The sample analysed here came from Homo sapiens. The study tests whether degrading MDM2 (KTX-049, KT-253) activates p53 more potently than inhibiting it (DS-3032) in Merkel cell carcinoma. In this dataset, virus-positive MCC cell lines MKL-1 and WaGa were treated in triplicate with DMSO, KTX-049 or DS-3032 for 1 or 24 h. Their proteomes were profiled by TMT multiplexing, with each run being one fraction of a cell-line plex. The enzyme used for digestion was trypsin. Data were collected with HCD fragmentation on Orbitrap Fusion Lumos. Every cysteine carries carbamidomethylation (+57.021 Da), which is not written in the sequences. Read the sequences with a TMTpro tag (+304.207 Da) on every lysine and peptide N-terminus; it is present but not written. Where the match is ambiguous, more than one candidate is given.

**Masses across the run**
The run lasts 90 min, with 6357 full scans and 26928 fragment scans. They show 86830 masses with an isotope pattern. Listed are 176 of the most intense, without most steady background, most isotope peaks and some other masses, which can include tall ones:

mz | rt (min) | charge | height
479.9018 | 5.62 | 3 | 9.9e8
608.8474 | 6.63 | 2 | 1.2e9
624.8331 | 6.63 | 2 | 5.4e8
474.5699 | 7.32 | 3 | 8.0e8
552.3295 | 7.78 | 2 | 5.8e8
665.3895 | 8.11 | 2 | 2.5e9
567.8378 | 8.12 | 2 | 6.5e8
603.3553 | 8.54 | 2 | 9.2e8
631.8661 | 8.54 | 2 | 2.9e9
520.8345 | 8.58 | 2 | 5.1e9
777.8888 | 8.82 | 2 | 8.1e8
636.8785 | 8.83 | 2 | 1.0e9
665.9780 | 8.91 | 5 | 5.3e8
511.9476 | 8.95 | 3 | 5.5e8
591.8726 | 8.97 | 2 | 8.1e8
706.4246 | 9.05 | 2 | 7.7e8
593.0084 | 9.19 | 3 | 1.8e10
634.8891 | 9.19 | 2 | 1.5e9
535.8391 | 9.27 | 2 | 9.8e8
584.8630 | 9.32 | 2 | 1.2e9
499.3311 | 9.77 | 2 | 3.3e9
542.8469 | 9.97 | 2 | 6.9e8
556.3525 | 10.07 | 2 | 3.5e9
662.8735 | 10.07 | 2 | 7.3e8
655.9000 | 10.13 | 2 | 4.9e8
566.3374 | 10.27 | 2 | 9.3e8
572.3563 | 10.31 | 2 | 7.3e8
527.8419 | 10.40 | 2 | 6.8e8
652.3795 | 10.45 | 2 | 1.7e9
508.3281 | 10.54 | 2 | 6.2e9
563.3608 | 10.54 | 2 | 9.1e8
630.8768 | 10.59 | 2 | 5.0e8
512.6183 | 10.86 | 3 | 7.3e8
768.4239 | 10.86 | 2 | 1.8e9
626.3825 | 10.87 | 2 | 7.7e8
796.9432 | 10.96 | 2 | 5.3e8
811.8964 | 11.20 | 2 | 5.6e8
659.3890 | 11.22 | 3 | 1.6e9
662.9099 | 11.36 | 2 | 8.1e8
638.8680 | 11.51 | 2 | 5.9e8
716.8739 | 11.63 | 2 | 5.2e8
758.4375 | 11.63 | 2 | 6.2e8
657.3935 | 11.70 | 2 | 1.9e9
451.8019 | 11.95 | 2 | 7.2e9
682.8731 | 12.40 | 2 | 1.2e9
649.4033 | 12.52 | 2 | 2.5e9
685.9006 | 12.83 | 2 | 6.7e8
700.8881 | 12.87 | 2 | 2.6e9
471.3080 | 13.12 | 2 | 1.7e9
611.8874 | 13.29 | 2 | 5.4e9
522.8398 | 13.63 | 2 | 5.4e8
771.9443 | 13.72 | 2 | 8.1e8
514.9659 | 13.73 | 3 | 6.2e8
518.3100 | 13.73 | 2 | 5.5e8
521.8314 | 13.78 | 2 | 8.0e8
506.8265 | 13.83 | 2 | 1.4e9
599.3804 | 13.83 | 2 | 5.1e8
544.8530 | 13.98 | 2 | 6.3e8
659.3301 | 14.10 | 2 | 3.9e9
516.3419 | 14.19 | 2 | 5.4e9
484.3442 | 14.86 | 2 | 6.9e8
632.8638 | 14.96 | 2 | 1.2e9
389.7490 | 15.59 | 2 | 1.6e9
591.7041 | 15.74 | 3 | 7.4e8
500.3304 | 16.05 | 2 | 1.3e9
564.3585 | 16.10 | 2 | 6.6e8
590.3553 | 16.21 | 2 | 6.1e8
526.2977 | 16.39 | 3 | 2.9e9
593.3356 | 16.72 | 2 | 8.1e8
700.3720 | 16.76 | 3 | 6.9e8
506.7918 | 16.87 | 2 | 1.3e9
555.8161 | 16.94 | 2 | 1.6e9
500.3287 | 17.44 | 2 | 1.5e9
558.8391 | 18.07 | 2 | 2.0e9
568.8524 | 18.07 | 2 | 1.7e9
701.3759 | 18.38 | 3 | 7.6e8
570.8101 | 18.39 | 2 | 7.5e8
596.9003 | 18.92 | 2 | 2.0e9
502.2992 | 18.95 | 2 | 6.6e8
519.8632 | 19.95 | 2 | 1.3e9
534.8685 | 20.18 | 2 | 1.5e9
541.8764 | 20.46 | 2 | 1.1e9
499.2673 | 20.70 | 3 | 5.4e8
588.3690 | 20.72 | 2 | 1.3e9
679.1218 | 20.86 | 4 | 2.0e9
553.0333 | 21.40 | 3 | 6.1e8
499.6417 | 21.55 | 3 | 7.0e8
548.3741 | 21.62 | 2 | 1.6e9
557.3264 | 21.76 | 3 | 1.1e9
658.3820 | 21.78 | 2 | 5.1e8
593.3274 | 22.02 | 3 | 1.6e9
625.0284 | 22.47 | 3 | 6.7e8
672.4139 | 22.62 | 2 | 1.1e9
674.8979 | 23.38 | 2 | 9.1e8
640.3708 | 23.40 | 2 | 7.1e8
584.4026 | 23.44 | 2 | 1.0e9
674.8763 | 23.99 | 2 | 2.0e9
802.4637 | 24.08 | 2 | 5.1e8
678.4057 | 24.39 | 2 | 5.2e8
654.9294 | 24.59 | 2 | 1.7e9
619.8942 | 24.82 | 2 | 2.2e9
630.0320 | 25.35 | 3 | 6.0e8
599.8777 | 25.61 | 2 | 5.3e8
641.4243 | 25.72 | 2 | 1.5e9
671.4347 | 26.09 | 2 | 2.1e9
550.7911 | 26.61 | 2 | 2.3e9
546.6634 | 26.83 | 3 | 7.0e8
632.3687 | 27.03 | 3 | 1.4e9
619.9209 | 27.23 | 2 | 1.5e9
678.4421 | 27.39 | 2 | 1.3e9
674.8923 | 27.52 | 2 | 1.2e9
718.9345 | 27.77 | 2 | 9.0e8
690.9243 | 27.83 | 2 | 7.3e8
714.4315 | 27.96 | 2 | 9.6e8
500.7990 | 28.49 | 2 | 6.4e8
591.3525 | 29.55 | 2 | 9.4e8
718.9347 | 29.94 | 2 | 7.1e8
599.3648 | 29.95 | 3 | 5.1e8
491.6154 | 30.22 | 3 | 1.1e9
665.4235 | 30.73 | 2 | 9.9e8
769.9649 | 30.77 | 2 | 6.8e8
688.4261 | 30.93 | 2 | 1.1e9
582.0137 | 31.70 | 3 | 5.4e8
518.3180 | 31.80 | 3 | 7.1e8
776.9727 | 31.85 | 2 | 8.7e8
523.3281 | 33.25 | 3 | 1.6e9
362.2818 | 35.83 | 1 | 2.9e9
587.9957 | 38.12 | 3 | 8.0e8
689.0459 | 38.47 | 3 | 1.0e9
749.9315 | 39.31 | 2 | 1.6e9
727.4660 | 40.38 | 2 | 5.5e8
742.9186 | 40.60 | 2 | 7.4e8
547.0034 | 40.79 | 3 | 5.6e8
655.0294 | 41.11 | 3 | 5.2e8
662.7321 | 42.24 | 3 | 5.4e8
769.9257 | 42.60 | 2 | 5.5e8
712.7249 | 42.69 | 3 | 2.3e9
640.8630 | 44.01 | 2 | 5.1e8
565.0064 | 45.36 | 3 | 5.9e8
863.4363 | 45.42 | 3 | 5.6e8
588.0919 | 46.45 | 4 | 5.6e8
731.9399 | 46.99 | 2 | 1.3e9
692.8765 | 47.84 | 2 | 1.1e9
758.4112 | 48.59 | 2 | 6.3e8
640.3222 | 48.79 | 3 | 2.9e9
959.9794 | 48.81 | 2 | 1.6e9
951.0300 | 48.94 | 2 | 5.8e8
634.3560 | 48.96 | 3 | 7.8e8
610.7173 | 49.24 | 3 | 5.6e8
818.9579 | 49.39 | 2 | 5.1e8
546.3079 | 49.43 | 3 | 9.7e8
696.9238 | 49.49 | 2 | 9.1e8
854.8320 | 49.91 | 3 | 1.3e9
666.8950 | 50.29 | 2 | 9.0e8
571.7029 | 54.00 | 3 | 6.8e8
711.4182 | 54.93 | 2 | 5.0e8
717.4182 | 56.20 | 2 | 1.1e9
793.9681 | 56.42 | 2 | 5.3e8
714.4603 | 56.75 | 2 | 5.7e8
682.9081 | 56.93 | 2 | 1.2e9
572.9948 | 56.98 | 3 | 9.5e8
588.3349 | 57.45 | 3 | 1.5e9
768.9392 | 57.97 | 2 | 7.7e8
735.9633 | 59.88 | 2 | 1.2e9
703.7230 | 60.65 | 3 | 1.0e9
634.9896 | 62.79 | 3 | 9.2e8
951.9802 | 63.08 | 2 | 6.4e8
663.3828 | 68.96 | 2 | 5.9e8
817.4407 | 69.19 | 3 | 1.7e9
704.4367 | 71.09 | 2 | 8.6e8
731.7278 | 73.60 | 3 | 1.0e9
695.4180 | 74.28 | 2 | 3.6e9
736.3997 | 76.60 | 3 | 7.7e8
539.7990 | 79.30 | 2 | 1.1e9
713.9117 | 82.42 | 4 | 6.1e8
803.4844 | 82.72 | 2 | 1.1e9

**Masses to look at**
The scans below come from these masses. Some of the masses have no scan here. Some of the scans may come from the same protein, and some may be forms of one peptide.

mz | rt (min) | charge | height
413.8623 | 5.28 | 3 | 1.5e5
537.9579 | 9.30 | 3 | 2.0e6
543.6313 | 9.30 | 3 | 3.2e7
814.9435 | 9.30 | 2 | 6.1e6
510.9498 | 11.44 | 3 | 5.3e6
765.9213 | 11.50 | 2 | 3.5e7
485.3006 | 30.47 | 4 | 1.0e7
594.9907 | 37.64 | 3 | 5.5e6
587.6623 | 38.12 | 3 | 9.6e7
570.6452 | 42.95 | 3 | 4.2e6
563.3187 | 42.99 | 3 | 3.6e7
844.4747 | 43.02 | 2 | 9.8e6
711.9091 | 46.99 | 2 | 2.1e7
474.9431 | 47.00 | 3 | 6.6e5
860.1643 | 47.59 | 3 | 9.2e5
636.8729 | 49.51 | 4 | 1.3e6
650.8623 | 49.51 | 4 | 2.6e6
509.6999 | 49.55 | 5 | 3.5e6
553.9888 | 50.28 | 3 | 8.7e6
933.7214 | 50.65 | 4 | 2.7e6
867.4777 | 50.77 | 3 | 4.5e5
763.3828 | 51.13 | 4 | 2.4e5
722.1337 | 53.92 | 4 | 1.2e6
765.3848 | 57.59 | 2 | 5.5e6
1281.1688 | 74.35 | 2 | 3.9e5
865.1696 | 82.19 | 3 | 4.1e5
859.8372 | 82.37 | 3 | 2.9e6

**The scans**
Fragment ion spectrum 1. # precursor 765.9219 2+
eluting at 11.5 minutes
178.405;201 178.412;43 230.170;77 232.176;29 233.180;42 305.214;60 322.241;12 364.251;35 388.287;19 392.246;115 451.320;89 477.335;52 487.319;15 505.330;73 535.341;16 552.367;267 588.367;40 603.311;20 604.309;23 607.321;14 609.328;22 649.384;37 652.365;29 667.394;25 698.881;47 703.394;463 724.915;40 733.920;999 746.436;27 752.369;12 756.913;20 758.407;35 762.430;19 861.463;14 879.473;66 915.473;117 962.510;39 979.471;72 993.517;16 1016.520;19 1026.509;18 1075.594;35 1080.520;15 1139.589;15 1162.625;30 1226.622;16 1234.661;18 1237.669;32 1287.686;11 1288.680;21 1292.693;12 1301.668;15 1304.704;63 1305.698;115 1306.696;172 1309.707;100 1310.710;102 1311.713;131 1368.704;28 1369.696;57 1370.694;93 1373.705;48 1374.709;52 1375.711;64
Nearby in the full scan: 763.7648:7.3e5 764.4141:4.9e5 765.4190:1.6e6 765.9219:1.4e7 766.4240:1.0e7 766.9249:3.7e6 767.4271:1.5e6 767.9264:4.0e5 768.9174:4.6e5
First choice: SLM[Oxidation]DPDTK, 0.99
Protein: Actin-related protein 2/3 complex subunit 3 (ARPC3, O15145)
Peak assignments:
y1	451.320
y2	552.367
y3	667.394
y5	879.473
y6	1026.509
y7	1139.589
b1	392.246
b2	505.330
b3	652.365
b6	979.471
b7	1080.520
y2-NH3	535.341
y3-H2O	649.384
y4-H2O	746.436
y5-H2O	861.463
y6-CH4SO	962.510
y7-CH4SO	1075.594
b2-H2O	487.319
b3-CH4SO	588.367
b4-CH4SO	703.394
b6-CH4SO	915.473
b7-CH4SO	1016.520
a1	364.251
a2	477.335
p-CH4SO 2+	733.920
p-H2O 2+	756.913
whole tag	305.214

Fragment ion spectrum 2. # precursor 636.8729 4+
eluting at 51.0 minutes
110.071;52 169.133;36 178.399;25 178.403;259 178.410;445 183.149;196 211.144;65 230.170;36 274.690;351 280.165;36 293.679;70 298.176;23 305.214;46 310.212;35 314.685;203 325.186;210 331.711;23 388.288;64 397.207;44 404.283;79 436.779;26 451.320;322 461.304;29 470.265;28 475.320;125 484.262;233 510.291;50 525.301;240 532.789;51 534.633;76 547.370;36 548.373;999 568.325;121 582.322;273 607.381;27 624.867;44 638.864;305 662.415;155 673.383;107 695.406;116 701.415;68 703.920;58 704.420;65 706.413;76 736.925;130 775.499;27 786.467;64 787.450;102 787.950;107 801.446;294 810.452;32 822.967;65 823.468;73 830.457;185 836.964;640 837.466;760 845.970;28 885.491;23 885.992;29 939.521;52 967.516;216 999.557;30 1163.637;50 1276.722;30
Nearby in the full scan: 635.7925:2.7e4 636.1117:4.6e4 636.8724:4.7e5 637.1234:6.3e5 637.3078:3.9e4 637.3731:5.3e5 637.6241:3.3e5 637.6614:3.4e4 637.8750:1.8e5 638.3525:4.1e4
First choice: VAPEEHPVLLT[Dehydrated]EAPLNPK, 0.85
Protein: Actin, cytoplasmic 1 (ACTB, P60709) (or a close relative)
Peak assignments:
y1	451.320
y2	548.373
y2 2+	274.690
y3	662.415
y3 2+	331.711
y4	775.499
y5 2+	436.779
b1	404.283
b2	475.320
b4	701.415
b5	830.457
b6	967.516
b6 2+	484.262
b7 2+	532.789
b8	1163.637
b8 2+	582.322
b9	1276.722
b9 2+	638.864
b10 2+	695.406
b11 2+	736.925
b12 2+	801.446
b13 2+	836.964
b14 2+	885.491
a6	939.521
int PL-CO	183.149
int PL	211.144
int PVL	310.212
int PLN	325.186
int LT[Dehydrated]EA	397.207
imm H	110.071
whole tag	305.214
b13 2+ M+1	837.466
b14 2+ M+1	885.992

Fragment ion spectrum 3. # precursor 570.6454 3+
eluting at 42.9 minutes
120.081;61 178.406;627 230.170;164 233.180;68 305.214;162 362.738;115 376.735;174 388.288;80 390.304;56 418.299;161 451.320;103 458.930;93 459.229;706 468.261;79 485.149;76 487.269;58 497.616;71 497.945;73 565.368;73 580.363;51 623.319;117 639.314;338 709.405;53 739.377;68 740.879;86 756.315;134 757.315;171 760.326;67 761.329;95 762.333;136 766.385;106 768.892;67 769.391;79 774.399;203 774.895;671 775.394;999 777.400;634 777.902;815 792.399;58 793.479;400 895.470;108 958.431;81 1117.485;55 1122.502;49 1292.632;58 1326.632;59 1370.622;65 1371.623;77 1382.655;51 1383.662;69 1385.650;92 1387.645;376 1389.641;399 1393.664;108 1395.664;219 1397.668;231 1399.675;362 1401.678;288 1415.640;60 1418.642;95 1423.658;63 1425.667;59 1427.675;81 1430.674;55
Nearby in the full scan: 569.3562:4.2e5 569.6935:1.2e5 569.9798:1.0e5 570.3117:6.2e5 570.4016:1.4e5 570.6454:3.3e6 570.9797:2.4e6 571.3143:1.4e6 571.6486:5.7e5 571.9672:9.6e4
First choice: LFLDGEEEK with a sodium ion in place of a proton (+21.982 Da); the site is not settled, 0.40
Protein: L-aminoadipate-semialdehyde dehydrogenase-phosphopantetheinyl transferase (AASDHPPT, Q9NRN7), if the peptide is right
Peak assignments:
y1	451.320
y2	580.363
y3	709.405
y5 2+	459.229
y8	1292.632
b1	418.299
b2	565.368
b4	793.479
a1	390.304
imm F	120.081
whole tag	305.214

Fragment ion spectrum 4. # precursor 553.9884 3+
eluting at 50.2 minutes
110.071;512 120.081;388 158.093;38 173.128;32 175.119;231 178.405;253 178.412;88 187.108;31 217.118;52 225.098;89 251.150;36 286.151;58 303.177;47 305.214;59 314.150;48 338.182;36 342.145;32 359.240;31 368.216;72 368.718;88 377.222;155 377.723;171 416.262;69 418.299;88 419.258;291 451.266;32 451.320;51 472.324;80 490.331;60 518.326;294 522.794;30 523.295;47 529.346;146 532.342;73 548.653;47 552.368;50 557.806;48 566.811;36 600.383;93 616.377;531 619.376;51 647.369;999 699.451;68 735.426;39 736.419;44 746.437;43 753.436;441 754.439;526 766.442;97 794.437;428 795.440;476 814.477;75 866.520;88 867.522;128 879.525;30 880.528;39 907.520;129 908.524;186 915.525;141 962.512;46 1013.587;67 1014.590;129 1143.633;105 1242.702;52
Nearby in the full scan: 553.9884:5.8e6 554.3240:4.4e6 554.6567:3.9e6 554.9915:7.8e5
First choice: NVEFIHSLLQR, 0.99
Protein: Protein DOP1B (DOP1B, Q9Y3R5)
Peak assignments:
y1	175.119
y2	303.177
y3	416.262
y4	529.346
y5	616.377
y6	753.436
y6 2+	377.222
y7	866.520
y8	1013.587
b1	419.258
b2	518.326
b3	647.369
b4	794.437
b5	907.520
b6 2+	522.794
y1-NH3	158.093
y2-NH3	286.151
y6-H2O	735.426
y6-H2O 2+	368.216
a2	490.331
a3	619.376
a4	766.442
a5	879.525
int HS	225.098
int IH	251.150
int IHS	338.182
int IHSL	451.266
imm H	110.071
imm F	120.081
whole tag	305.214

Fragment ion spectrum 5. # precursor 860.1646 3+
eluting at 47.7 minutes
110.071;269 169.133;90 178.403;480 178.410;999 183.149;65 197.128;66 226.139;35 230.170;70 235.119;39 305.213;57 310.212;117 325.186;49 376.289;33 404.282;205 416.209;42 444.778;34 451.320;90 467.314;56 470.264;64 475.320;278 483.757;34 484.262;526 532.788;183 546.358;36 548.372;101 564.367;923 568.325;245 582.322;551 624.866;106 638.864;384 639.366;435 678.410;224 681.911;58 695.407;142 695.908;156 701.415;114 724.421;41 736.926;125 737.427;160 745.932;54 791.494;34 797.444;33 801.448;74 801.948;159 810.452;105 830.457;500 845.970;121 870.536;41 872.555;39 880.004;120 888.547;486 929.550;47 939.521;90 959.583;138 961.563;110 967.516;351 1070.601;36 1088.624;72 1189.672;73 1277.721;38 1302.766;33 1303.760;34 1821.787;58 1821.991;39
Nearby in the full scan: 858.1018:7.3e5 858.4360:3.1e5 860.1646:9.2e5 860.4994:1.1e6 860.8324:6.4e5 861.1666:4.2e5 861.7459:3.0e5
Relative to scan 2, the neutral mass is about 34.01 Da heavier. Shared peaks include scan 2's b5, b6, b6 2+, b7 2+, b8 2+, b9 2+, b10 2+ and y1.
First choice: VAPEEHPVLLTEAPLNP[Oxidation]K, 0.75
Protein: Actin, cytoplasmic 1 (ACTB, P60709) (or a close relative), if the peptide is right
Peak assignments:
y1	451.320
y2	564.367
y3	678.410
y4	791.494
y5	888.547
y5 2+	444.778
y6	959.583
y7	1088.624
y8	1189.672
y9	1302.766
b1	404.282
b2	475.320
b4	701.415
b5	830.457
b6	967.516
b6 2+	484.262
b7 2+	532.788
b8 2+	582.322
b9 2+	638.864
b10 2+	695.407
b11 2+	745.932
b12 2+	810.452
b13 2+	845.970
y2-H2O	546.358
b11-H2O 2+	736.926
b12-H2O 2+	801.448
a1	376.289
a6	939.521
int PV-CO	169.133
int PV	197.128
int HP	235.119
int PVL	310.212
int PLN	325.186
imm H	110.071
whole tag	305.213
b9 2+ M+1	639.366
b10 2+ M+1	695.908
b11-H2O 2+ M+1	737.427
y9 M+1	1303.760

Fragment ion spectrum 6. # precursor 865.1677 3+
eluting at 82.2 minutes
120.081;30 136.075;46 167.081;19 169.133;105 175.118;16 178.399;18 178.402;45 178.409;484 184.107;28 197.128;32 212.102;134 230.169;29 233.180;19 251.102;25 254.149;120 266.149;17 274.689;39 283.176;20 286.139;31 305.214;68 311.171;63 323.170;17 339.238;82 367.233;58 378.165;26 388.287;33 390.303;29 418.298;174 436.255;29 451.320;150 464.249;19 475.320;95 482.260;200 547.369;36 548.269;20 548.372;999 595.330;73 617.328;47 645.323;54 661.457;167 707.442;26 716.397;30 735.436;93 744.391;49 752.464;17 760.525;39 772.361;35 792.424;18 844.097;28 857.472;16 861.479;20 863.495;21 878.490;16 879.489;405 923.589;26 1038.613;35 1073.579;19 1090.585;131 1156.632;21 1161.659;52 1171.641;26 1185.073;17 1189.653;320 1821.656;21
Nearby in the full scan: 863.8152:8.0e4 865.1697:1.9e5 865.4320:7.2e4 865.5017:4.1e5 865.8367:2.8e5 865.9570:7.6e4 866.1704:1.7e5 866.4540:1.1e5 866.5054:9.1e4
First choice: IGP[Oxidation]YQPNVPVGIDYVIPK, 0.25; alternatively IGPYQP[Oxidation]NVPVGIDYVIPK, 0.10
Protein: Matrin-3 (MATR3, P43243), if the peptide is right
Peak assignments, taking the likeliest candidate:
y1	451.320
y2	548.372
y2 2+	274.689
y3	661.457
y4	760.525
y5	923.589
y6	1038.613
y11 2+	752.464
b1	418.298
b2	475.320
b5	879.489
b7	1090.585
b8	1189.653
b5-H2O	861.479
b8-H2O	1171.641
a1	390.303
a8	1161.659
int VP-CO	169.133
int PN-CO	184.107
int VP	197.128
int PN	212.102
int PVG	254.149
int GID	286.139
int PNV	311.171
int PVGI	367.233
int DYV	378.165
int PVGID	482.260
int PVGIDY	645.323
imm Y	136.075
whole tag	305.214

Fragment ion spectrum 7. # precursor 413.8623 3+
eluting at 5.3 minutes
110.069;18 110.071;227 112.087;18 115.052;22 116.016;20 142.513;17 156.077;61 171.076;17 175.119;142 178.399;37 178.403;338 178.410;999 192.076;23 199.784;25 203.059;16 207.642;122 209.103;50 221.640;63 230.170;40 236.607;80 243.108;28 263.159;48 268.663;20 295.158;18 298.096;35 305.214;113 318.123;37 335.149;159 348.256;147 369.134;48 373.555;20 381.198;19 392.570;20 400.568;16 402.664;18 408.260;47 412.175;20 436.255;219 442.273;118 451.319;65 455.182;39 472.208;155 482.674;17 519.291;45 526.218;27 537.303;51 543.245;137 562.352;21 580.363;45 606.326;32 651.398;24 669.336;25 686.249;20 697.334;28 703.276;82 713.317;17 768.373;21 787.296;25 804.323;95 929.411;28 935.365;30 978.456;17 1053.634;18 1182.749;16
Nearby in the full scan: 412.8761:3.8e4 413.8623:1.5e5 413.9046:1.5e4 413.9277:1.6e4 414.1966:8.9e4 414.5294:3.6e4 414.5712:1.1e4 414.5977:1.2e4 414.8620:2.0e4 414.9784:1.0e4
First choice: MTCAHCR, 0.99
Protein: Zinc finger MYM-type protein 3 (ZMYM3, Q14202)
Peak assignments:
y1	175.119
y2	335.149
y3	472.208
y3 2+	236.607
y4	543.245
y5	703.276
y6	804.323
y6 2+	402.664
b1	436.255
b2	537.303
b3	697.334
b4	768.373
y2-NH3	318.123
y3-NH3	455.182
y4-NH3	526.218
y5-NH3	686.249
y6-NH3	787.296
b2-H2O	519.291
a1	408.260
a3	669.336
int CAH	369.134
imm H	110.071
imm R-NH3	112.087
whole tag	305.214

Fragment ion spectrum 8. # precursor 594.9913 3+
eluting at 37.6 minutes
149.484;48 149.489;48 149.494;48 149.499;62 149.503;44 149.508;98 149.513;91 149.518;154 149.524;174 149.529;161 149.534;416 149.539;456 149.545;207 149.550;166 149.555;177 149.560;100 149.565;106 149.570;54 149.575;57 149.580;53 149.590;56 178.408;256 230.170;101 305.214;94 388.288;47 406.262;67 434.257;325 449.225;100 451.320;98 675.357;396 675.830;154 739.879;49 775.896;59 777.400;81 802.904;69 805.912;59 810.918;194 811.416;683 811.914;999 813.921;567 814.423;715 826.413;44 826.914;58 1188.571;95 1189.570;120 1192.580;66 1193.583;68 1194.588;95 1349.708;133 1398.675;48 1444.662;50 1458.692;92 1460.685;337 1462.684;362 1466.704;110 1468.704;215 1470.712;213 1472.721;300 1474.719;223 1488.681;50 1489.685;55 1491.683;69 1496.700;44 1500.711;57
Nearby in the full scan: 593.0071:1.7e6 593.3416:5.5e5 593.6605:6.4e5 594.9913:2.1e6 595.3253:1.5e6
First choice: no confident match

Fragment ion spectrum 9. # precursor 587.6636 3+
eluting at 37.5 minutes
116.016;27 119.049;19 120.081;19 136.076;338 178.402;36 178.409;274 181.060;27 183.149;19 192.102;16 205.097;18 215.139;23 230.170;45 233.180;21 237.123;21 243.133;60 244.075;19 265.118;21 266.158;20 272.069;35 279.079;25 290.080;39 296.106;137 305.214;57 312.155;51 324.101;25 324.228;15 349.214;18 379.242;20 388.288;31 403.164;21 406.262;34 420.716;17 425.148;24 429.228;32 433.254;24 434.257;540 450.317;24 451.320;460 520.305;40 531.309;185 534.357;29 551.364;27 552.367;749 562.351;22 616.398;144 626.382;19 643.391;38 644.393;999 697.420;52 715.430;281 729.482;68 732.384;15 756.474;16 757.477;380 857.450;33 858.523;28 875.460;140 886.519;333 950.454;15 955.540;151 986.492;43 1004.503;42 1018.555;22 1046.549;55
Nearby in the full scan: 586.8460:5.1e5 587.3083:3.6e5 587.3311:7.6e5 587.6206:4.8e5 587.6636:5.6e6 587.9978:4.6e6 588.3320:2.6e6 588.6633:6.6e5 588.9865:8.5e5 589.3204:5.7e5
First choice: EPLLECYTK, 0.99
Protein: tRNA (adenine(58)-N(1))-methyltransferase non-catalytic subunit TRM6 (TRMT6, Q9UJA5)
Peak assignments:
y1	451.320
y2	552.367
y3	715.430
y4	875.460
y5	1004.503
b1	434.257
b2	531.309
b3	644.393
b4	757.477
b5	886.519
b6	1046.549
y2-H2O	534.357
y3-H2O	697.420
y3-H2O 2+	349.214
y4-H2O	857.450
y4-H2O 2+	429.228
y5-H2O	986.492
b3-H2O	626.382
a1	406.262
a3	616.398
a4	729.482
a5	858.523
a6	1018.555
int LE-CO	215.139
int YT-CO	237.123
int LE	243.133
int YT	265.118
int EC-H2O	272.069
int EC	290.080
int CY-CO	296.106
int CY	324.101
int PLL	324.228
int LEC	403.164
int CYT	425.148
imm Y	136.076
whole tag	305.214

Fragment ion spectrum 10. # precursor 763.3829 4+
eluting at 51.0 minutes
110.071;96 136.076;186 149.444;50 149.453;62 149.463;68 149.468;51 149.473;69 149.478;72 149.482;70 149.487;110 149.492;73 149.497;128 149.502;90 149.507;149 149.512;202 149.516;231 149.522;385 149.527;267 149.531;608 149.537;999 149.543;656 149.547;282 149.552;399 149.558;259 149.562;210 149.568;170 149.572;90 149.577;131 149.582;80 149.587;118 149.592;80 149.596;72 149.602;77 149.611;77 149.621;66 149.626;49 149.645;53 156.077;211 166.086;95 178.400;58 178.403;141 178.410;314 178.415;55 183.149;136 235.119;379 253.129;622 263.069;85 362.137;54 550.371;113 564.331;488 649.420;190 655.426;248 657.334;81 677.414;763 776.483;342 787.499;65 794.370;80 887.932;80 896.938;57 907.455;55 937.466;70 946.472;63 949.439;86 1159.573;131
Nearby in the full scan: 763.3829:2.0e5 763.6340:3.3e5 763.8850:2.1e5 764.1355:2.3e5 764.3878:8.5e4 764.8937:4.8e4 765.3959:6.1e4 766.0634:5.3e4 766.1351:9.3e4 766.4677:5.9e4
First choice: TTGIVM[Oxidation]DSGDGVTHTVPIYEGYALPH, 0.85
Protein: Actin, cytoplasmic 1 (ACTB, P60709) (or a close relative)
Peak assignments:
y1	156.077
y2	253.129
y6	657.334
y8	949.439
y10	1159.573
b3	564.331
b4	677.414
b5	776.483
b15 2+	896.938
b16 2+	946.472
y2-H2O	235.119
b15-H2O 2+	887.932
b16-H2O 2+	937.466
a4	649.420
int VM[Oxidation]D	362.137
imm H	110.071
imm Y	136.076

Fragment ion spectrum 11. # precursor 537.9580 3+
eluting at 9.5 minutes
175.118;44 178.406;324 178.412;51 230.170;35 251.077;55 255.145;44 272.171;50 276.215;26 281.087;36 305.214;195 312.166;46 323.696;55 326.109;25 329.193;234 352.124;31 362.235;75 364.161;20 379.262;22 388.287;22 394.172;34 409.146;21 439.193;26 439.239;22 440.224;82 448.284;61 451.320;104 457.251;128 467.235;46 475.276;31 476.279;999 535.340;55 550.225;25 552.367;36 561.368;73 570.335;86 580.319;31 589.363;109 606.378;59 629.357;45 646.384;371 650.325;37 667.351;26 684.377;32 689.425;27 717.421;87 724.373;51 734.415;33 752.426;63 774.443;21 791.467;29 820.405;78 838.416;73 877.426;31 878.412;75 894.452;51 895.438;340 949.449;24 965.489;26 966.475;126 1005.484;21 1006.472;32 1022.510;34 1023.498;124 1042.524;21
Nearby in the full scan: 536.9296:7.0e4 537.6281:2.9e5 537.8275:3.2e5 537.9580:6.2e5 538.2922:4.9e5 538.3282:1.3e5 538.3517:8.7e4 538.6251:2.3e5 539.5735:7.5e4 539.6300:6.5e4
First choice: GNLGAGNGN[Ammonia-loss]LQGPR, 0.50; alternatively GNLGAGN[Ammonia-loss]GNLQGPR, 0.20
Protein: Matrin-3 (MATR3, P43243), if the peptide is right
Peak assignments, taking the likeliest candidate:
y1	175.118
y2	272.171
y3	329.193
y4	457.251
y5	570.335
y6	667.351
y7	724.373
y8	838.416
y9	895.438
y10	966.475
y11	1023.498
b1	362.235
b2	476.279
b3	589.363
b4	646.384
b5	717.421
b6	774.443
b9	1042.524
y2-NH3	255.145
y3-NH3	312.166
y4-H2O	439.239
y4-NH3	440.224
y6-NH3	650.325
y9-NH3	878.412
y10-NH3	949.449
y11-NH3	1006.472
b4-NH3	629.357
a2	448.284
a3	561.368
a5	689.425
int GNGN[Ammonia-loss]	326.109
whole tag	305.214

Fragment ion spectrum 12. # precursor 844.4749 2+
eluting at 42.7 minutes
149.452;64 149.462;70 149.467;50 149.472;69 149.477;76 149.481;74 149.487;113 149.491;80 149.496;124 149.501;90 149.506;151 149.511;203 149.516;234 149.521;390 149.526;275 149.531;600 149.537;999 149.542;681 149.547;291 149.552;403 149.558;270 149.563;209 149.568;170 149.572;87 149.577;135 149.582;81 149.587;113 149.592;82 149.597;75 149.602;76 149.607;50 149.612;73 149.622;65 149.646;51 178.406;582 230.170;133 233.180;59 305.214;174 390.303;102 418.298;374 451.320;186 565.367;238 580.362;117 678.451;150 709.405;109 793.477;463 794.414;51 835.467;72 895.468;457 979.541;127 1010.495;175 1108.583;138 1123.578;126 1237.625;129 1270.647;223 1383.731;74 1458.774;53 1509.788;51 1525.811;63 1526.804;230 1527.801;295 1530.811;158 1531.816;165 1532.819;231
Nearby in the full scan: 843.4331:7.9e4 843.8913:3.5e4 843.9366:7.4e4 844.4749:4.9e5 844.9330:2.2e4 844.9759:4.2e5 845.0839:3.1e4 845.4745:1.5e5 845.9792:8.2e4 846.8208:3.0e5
First choice: LFLDGEEEK, 0.99
Protein: L-aminoadipate-semialdehyde dehydrogenase-phosphopantetheinyl transferase (AASDHPPT, Q9NRN7)
Peak assignments:
y1	451.320
y2	580.362
y3	709.405
y5	895.468
y6	1010.495
y7	1123.578
y8	1270.647
b1	418.298
b2	565.367
b3	678.451
b4	793.477
b6	979.541
b7	1108.583
b8	1237.625
a1	390.303
p-H2O 2+	835.467
whole tag	305.214

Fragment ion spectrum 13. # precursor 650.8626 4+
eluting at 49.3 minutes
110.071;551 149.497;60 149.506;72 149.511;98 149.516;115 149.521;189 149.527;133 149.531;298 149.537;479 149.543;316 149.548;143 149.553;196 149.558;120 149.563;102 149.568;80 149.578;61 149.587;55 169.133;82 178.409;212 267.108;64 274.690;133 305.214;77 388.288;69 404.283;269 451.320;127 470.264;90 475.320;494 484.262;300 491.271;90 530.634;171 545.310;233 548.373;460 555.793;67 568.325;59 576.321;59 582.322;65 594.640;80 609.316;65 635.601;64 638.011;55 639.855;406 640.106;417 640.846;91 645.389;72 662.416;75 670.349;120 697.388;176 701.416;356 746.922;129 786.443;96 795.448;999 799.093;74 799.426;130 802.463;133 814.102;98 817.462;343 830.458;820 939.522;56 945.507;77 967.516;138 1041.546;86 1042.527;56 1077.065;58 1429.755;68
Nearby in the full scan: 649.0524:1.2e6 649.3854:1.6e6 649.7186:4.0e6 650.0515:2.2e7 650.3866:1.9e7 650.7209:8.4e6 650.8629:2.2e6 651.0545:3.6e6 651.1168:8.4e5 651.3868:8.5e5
Relative to scan 2, this peptide measures about 55.96 Da heavier. Shared peaks include that scan's b5, b6, b6 2+, b8 2+, y1, y2, y2 2+ and y3.
First choice: VAPEEHPVLLTEAPLNPK + a calcium ion in place of two protons (+37.947 Da) (site open), 0.90
Protein: Actin, cytoplasmic 1 (ACTB, P60709) (or a close relative)
Peak assignments:
y1	451.320
y2	548.373
y2 2+	274.690
y3	662.416
y7 2+	555.793
y12 2+	817.462
b1	404.283
b2	475.320
b4	701.416
b5	830.458
b6	967.516
b6 2+	484.262
b8 2+	582.322
y3-NH3	645.389
a5	802.463
a6	939.522
imm H	110.071
whole tag	305.214

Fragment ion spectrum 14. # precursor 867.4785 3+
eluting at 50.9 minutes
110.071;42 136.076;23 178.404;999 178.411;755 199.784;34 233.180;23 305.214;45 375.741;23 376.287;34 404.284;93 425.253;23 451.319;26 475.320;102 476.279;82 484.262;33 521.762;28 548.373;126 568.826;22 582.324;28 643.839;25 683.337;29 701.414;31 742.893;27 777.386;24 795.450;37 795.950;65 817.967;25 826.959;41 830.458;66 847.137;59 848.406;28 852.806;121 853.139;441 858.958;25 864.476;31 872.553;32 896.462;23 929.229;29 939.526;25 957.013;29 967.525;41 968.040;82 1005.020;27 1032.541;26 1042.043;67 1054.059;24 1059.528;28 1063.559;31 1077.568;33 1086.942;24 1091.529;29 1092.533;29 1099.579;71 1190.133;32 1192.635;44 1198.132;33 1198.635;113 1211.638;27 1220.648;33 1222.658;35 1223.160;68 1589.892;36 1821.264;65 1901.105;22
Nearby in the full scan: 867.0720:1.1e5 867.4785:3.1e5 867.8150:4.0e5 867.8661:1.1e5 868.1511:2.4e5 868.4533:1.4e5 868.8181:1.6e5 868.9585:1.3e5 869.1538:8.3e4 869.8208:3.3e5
First choice: VAPEEHPVLLTEAPLNPK and a calcium ion in place of two protons (+37.947 Da), position not fixed by the fragments, 0.40
Protein: Actin, cytoplasmic 1 (ACTB, P60709) (or a close relative), if the peptide is right
Peak assignments:
y1	451.319
y2	548.373
y5	872.553
y8	1211.638
y16 2+	1063.559
b1	404.284
b2	475.320
b4	701.414
b5	830.458
b6	967.525
b6 2+	484.262
b8 2+	582.324
a1	376.287
a6	939.526
imm H	110.071
whole tag	305.214

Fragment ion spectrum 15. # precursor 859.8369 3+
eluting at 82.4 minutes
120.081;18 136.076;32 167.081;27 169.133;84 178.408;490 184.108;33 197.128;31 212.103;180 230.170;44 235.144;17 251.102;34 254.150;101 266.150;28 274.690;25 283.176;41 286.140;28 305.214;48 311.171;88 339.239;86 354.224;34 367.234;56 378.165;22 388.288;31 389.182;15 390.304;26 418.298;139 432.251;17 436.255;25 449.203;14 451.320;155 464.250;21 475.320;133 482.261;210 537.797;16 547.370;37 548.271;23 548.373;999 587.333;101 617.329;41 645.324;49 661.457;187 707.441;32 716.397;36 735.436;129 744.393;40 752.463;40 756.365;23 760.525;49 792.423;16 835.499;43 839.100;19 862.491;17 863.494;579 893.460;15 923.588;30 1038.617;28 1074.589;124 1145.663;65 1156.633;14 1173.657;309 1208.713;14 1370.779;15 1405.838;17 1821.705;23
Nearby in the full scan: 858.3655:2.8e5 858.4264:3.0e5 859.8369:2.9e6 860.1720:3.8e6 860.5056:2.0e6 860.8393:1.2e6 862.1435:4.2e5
First choice: IGPYQPNVPVGIDYVIPK, 0.99
Protein: Matrin-3 (MATR3, P43243)
Peak assignments:
y1	451.320
y2	548.373
y2 2+	274.690
y3	661.457
y4	760.525
y5	923.588
y6	1038.617
y8	1208.713
y11 2+	752.463
b1	418.298
b2	475.320
b4	735.436
b5	863.494
b7	1074.589
b8	1173.657
b8-NH3	1156.633
a1	390.304
a4	707.441
a5	835.499
a8	1145.663
int VP-CO	169.133
int PN-CO	184.108
int VP	197.128
int PN	212.103
int PVG	254.150
int GID	286.140
int PNV	311.171
int PVGI	367.234
int DYV	378.165
int PYQ	389.182
int GIDY	449.203
int PVGID	482.261
int PVGIDY	645.324
imm Y	136.076
whole tag	305.214

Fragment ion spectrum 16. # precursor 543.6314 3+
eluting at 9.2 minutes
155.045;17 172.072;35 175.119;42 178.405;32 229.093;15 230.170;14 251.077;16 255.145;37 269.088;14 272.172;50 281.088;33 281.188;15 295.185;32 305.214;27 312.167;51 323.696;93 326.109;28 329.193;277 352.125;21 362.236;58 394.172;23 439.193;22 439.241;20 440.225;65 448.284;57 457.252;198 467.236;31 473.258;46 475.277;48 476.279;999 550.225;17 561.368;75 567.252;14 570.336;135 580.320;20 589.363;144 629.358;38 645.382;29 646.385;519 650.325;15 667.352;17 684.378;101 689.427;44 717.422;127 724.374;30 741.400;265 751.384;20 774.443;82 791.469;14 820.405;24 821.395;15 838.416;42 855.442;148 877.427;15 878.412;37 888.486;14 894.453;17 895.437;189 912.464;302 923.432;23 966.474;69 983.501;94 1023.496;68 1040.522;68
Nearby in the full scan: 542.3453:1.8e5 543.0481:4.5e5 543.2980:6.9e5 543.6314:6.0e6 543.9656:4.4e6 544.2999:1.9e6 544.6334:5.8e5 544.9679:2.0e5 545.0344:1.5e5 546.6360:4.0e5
First choice: GNLGAGNGNLQGPR, 0.99
Protein: Matrin-3 (MATR3, P43243)
Peak assignments:
y1	175.119
y2	272.172
y3	329.193
y4	457.252
y5	570.336
y6	684.378
y7	741.400
y8	855.442
y9	912.464
y10	983.501
y11	1040.522
b1	362.236
b2	476.279
b3	589.363
b4	646.385
b5	717.422
b6	774.443
b7	888.486
y2-NH3	255.145
y3-NH3	312.167
y4-H2O	439.241
y4-NH3	440.225
y6-NH3	667.352
y7-NH3	724.374
y8-NH3	838.416
y9-NH3	895.437
y10-NH3	966.474
y11-NH3	1023.496
b4-NH3	629.358
a2	448.284
a3	561.368
a5	689.427
int GN	172.072
int GNG	229.093
whole tag	305.214

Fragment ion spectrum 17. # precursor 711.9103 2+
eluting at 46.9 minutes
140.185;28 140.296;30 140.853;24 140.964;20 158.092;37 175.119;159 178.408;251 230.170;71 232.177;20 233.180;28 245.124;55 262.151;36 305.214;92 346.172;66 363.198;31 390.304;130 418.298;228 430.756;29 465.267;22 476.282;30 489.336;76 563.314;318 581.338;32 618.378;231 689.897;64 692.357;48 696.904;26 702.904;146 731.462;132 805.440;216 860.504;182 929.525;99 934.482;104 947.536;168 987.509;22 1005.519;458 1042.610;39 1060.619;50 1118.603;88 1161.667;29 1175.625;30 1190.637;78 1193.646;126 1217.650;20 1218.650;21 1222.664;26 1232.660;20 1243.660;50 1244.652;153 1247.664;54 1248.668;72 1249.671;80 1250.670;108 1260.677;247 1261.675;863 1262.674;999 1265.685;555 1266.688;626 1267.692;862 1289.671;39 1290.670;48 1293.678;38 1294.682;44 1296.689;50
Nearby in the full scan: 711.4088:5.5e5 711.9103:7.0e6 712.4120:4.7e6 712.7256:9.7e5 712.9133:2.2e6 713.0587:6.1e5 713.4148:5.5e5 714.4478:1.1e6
First choice: IAELESLTSR, 0.99
Protein: Isoform 2 of ELKS/Rab6-interacting/CAST family member 1 (ERC1, Q8IUD2-2) (or a close relative)
Peak assignments:
y1	175.119
y2	262.151
y3	363.198
y4	476.282
y5	563.314
y6	692.357
y7	805.440
y8	934.482
y9	1005.519
b1	418.298
b2	489.336
b3	618.378
b4	731.462
b5	860.504
b6	947.536
b7	1060.619
b8	1161.667
y1-NH3	158.092
y2-NH3	245.124
y3-NH3	346.172
y9-H2O	987.509
b6-H2O	929.525
b7-H2O	1042.610
a1	390.304
p-H2O 2+	702.904
whole tag	305.214

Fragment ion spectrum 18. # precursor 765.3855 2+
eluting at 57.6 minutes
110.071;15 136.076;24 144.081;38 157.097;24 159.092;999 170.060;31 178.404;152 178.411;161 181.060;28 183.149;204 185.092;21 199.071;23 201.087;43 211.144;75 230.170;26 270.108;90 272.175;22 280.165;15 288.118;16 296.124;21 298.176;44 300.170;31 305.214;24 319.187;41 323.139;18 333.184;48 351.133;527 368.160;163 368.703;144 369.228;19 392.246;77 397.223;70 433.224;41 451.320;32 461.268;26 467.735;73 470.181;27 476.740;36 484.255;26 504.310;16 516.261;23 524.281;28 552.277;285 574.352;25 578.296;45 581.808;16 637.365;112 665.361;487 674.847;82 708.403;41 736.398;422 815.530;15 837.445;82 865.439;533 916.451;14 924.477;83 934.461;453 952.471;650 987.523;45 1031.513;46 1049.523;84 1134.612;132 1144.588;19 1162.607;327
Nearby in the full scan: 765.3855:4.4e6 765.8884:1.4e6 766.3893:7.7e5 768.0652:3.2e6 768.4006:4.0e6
First choice: SCIAESPLWY, 0.99
Protein: Zinc finger MYM-type protein 3 (ZMYM3, Q14202)
Peak assignments:
y2	368.160
y4	578.296
b1	392.246
b2	552.277
b3	665.361
b4	736.398
b5	865.439
b6	952.471
b7	1049.523
b8	1162.607
b6-H2O	934.461
b7-H2O	1031.513
b8-H2O	1144.588
a2	524.281
a3	637.365
a4	708.403
a5	837.445
a6	924.477
a8	1134.612
int SP-CO	157.097
int PL-CO	183.149
int SP	185.092
int AE	201.087
int PL	211.144
int AES-H2O	270.108
int LW-CO	272.175
int SPL-H2O	280.165
int AES	288.118
int SPL	298.176
int LW	300.170
int PLW	397.223
int SPLW	484.255
imm Y	136.076
imm W	159.092
whole tag	305.214

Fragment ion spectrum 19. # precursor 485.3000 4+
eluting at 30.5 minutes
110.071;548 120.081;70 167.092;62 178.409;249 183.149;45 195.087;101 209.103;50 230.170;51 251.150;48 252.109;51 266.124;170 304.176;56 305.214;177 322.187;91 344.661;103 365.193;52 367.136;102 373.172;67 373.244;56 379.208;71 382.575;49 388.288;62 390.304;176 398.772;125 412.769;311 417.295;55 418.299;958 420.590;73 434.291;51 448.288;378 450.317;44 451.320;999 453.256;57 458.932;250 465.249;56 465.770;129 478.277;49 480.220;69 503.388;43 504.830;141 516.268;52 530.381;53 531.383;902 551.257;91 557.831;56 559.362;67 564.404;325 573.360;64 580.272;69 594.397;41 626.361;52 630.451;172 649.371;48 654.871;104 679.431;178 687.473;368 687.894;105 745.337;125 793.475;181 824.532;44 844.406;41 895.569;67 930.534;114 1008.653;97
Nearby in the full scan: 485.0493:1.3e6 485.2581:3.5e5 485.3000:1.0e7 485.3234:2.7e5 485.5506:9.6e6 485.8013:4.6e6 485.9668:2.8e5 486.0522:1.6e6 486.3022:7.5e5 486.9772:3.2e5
First choice: ILVGHALHNDLK, 0.99
Protein: RNA exonuclease 4 (REXO4, Q9GZR2)
Peak assignments:
y1	451.320
y2	564.404
y3	679.431
y4	793.475
y5	930.534
y5 2+	465.770
y7 2+	557.831
y8 2+	626.361
y9 2+	654.871
b1	418.299
b2	531.383
b3	630.451
b4	687.473
b5	824.532
b5 2+	412.769
b6	895.569
b6 2+	448.288
b7	1008.653
b7 2+	504.830
b8 2+	573.360
b8 3+	382.575
b9 3+	420.590
b10 2+	687.894
b10 3+	458.932
y1-NH3	434.291
a1	390.304
a2	503.388
int GH-CO	167.092
int GH	195.087
int HA	209.103
int LH	251.150
int HN	252.109
int GHA	266.124
int HAL	322.187
int LHN	365.193
int HND	367.136
int GHAL	379.208
int LHND	480.220
imm H	110.071
whole tag	305.214

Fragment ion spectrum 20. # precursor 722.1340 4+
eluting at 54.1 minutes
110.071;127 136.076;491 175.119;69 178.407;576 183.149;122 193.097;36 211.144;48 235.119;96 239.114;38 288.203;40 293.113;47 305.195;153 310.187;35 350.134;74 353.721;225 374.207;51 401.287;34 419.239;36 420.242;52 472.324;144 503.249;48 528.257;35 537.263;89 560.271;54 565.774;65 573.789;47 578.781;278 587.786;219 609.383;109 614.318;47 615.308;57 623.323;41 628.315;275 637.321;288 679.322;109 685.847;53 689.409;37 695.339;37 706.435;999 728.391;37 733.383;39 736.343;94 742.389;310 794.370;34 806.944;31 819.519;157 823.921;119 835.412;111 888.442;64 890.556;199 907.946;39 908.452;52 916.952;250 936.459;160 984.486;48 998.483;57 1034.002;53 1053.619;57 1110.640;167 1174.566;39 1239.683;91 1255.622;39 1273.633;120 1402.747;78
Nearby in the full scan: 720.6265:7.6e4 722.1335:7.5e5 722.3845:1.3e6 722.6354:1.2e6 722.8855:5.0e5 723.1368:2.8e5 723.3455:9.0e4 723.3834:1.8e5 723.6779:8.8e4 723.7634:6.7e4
First choice: DSGDGVTHTVPIYEGYALPHAILR, 0.99
Protein: Actin, cytoplasmic 1 (ACTB, P60709) (or a close relative)
Peak assignments:
y1	175.119
y2	288.203
y3	401.287
y4	472.324
y5	609.383
y5 2+	305.195
y6	706.435
y6 2+	353.721
y7	819.519
y8	890.556
y9	1053.619
y10	1110.640
y11	1239.683
y12	1402.747
y14 2+	806.944
b1	420.242
b4	679.322
b5	736.343
b6	835.412
b7	936.459
b8 2+	537.263
b9	1174.566
b9 2+	587.786
b10	1273.633
b10 2+	637.321
b11 2+	685.847
b12 2+	742.389
b13 2+	823.921
b14 2+	888.442
b15 2+	916.952
b16 2+	998.483
b17 2+	1034.002
y6-NH3	689.409
b8-H2O 2+	528.257
b9-H2O 2+	578.781
b10-H2O	1255.622
b10-H2O 2+	628.315
b12-H2O 2+	733.383
b15-H2O 2+	907.946
int PI-CO	183.149
int PI	211.144
int PH	235.119
int TH	239.114
int YE	293.113
int YEG	350.134
int PIY	374.207
int ALPH	419.239
int PIYE	503.249
int PIYEG	560.271
imm H	110.071
imm Y	136.076
b15-H2O 2+ M+1	908.452

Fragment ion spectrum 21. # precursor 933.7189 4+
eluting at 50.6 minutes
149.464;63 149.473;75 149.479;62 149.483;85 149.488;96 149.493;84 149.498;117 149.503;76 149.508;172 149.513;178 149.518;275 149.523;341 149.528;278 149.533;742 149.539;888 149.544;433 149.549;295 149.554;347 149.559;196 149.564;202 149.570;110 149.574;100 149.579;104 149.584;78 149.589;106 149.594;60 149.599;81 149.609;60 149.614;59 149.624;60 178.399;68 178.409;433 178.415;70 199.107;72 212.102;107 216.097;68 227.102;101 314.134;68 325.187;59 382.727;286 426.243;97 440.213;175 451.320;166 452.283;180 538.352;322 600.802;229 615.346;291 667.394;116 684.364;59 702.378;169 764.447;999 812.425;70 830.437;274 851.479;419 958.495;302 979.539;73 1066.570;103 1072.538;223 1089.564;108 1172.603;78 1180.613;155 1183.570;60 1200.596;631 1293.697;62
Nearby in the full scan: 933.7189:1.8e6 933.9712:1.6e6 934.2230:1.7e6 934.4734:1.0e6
First choice: FYSQQNQPNLDTQSGPESLLNSQSPESK, 0.99
Protein: Zinc finger MYM-type protein 3 (ZMYM3, Q14202)
Peak assignments:
y1	451.320
y2	538.352
y3	667.394
y4	764.447
y4 2+	382.727
y5	851.479
y5 2+	426.243
y6	979.539
y7	1066.570
y8	1180.613
y9	1293.697
b1	452.283
b2	615.346
b3	702.378
b4	830.437
b5	958.495
b6	1072.538
b7	1200.596
b3-H2O	684.364
b4-H2O	812.425
b7-NH3	1183.570
a7	1172.603
int PE-CO	199.107
int PN	212.102
int SQ	216.097
int PE	227.102
int PES	314.134
int PNL	325.187
int PNLD	440.213

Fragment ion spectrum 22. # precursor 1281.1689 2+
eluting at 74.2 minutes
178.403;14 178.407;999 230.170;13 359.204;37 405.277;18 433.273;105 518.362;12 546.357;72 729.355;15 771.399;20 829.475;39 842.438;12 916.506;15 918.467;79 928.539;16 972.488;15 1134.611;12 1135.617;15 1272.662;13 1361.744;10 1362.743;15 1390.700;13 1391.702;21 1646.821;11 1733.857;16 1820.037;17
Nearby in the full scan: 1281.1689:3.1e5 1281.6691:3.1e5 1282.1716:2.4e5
First choice: QLPADSPGTPFLDFPVTDSPR, 0.90
Protein: Protein DOP1B (DOP1B, Q9Y3R5)
Peak assignments:
y3	359.204
y7	771.399
y8	918.467
y12	1390.700
b1	433.273
b2	546.357
b5	829.475
b6	916.506
a1	405.277
a2	518.362
y12 M+1	1391.702

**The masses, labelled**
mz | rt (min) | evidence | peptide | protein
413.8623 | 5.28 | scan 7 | MTCAHCR | ZMYM3
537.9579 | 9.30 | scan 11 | GNLGAGNGN[Ammonia-loss]LQGPR (uncertain) | MATR3, if the peptide is right
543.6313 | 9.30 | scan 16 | GNLGAGNGNLQGPR | MATR3
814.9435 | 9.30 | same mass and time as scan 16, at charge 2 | GNLGAGNGNLQGPR | MATR3
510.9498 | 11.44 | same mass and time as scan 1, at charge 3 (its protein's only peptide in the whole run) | SLM[Oxidation]DPDTK | ARPC3 (rests on one peptide)
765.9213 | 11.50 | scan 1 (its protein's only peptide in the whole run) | SLM[Oxidation]DPDTK | ARPC3 (rests on one peptide)
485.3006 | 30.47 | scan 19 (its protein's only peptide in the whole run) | ILVGHALHNDLK | REXO4 (rests on one peptide)
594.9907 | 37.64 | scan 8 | no label | -
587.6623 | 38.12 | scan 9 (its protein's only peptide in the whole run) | EPLLECYTK | TRMT6 (rests on one peptide)
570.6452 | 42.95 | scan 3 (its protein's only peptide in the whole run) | LFLDGEEEK plus a sodium ion in place of a proton (+21.982 Da), site not determined (only a guess) | AASDHPPT, if the peptide is right (rests on one peptide)
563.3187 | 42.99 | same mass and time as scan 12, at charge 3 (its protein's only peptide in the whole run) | LFLDGEEEK | AASDHPPT (rests on one peptide)
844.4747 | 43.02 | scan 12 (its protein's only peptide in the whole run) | LFLDGEEEK | AASDHPPT (rests on one peptide)
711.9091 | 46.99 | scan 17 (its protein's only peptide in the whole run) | IAELESLTSR | ERC1 (or a close relative) (rests on one peptide)
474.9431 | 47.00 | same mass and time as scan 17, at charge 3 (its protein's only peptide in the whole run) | IAELESLTSR | ERC1 (or a close relative) (rests on one peptide)
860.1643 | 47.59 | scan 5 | VAPEEHPVLLTEAPLNP[Oxidation]K (uncertain) | ACTB (or a close relative), if the peptide is right
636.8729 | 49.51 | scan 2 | VAPEEHPVLLT[Dehydrated]EAPLNPK | ACTB (or a close relative)
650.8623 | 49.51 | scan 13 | VAPEEHPVLLTEAPLNPK plus a calcium ion in place of two protons (+37.947 Da), site not determined | ACTB (or a close relative)
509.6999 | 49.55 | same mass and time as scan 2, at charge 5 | VAPEEHPVLLT[Dehydrated]EAPLNPK | ACTB (or a close relative)
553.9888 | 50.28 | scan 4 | NVEFIHSLLQR | DOP1B
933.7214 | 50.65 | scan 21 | FYSQQNQPNLDTQSGPESLLNSQSPESK | ZMYM3
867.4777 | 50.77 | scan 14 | VAPEEHPVLLTEAPLNPK, carrying a calcium ion in place of two protons (+37.947 Da) at an undetermined site (only a guess) | ACTB (or a close relative), if the peptide is right
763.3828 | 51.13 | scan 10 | TTGIVM[Oxidation]DSGDGVTHTVPIYEGYALPH | ACTB (or a close relative)
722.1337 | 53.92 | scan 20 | DSGDGVTHTVPIYEGYALPHAILR | ACTB (or a close relative)
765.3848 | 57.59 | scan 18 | SCIAESPLWY | ZMYM3
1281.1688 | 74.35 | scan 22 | QLPADSPGTPFLDFPVTDSPR | DOP1B
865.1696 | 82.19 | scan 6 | IGP[Oxidation]YQPNVPVGIDYVIPK (only a guess) | MATR3, if the peptide is right
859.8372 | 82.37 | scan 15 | IGPYQPNVPVGIDYVIPK | MATR3

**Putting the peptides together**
- Scans 2, 10, 13 and 20: 3 peptides of Actin, cytoplasmic 1 (ACTB, P60709). These scans cover residues 96-113 and 148-177 of its 375 residues. Each could also come from a close relative. Scans 5 and 14 may belong here too.
- Scans 4 and 22: 2 peptides of Protein DOP1B (DOP1B, Q9Y3R5). These scans cover residues 1370-1380 and 2259-2279 of its 2298 residues.
- Scans 7, 18 and 21: 3 peptides of Zinc finger MYM-type protein 3 (ZMYM3, Q14202). These scans cover residues 309-315, 751-778 and 1325-1334 of its 1370 residues.
- Scans 15 and 16: 2 peptides of Matrin-3 (MATR3, P43243). These scans cover residues 374-387 and 781-798 of its 847 residues. Scans 6 and 11 may belong here too.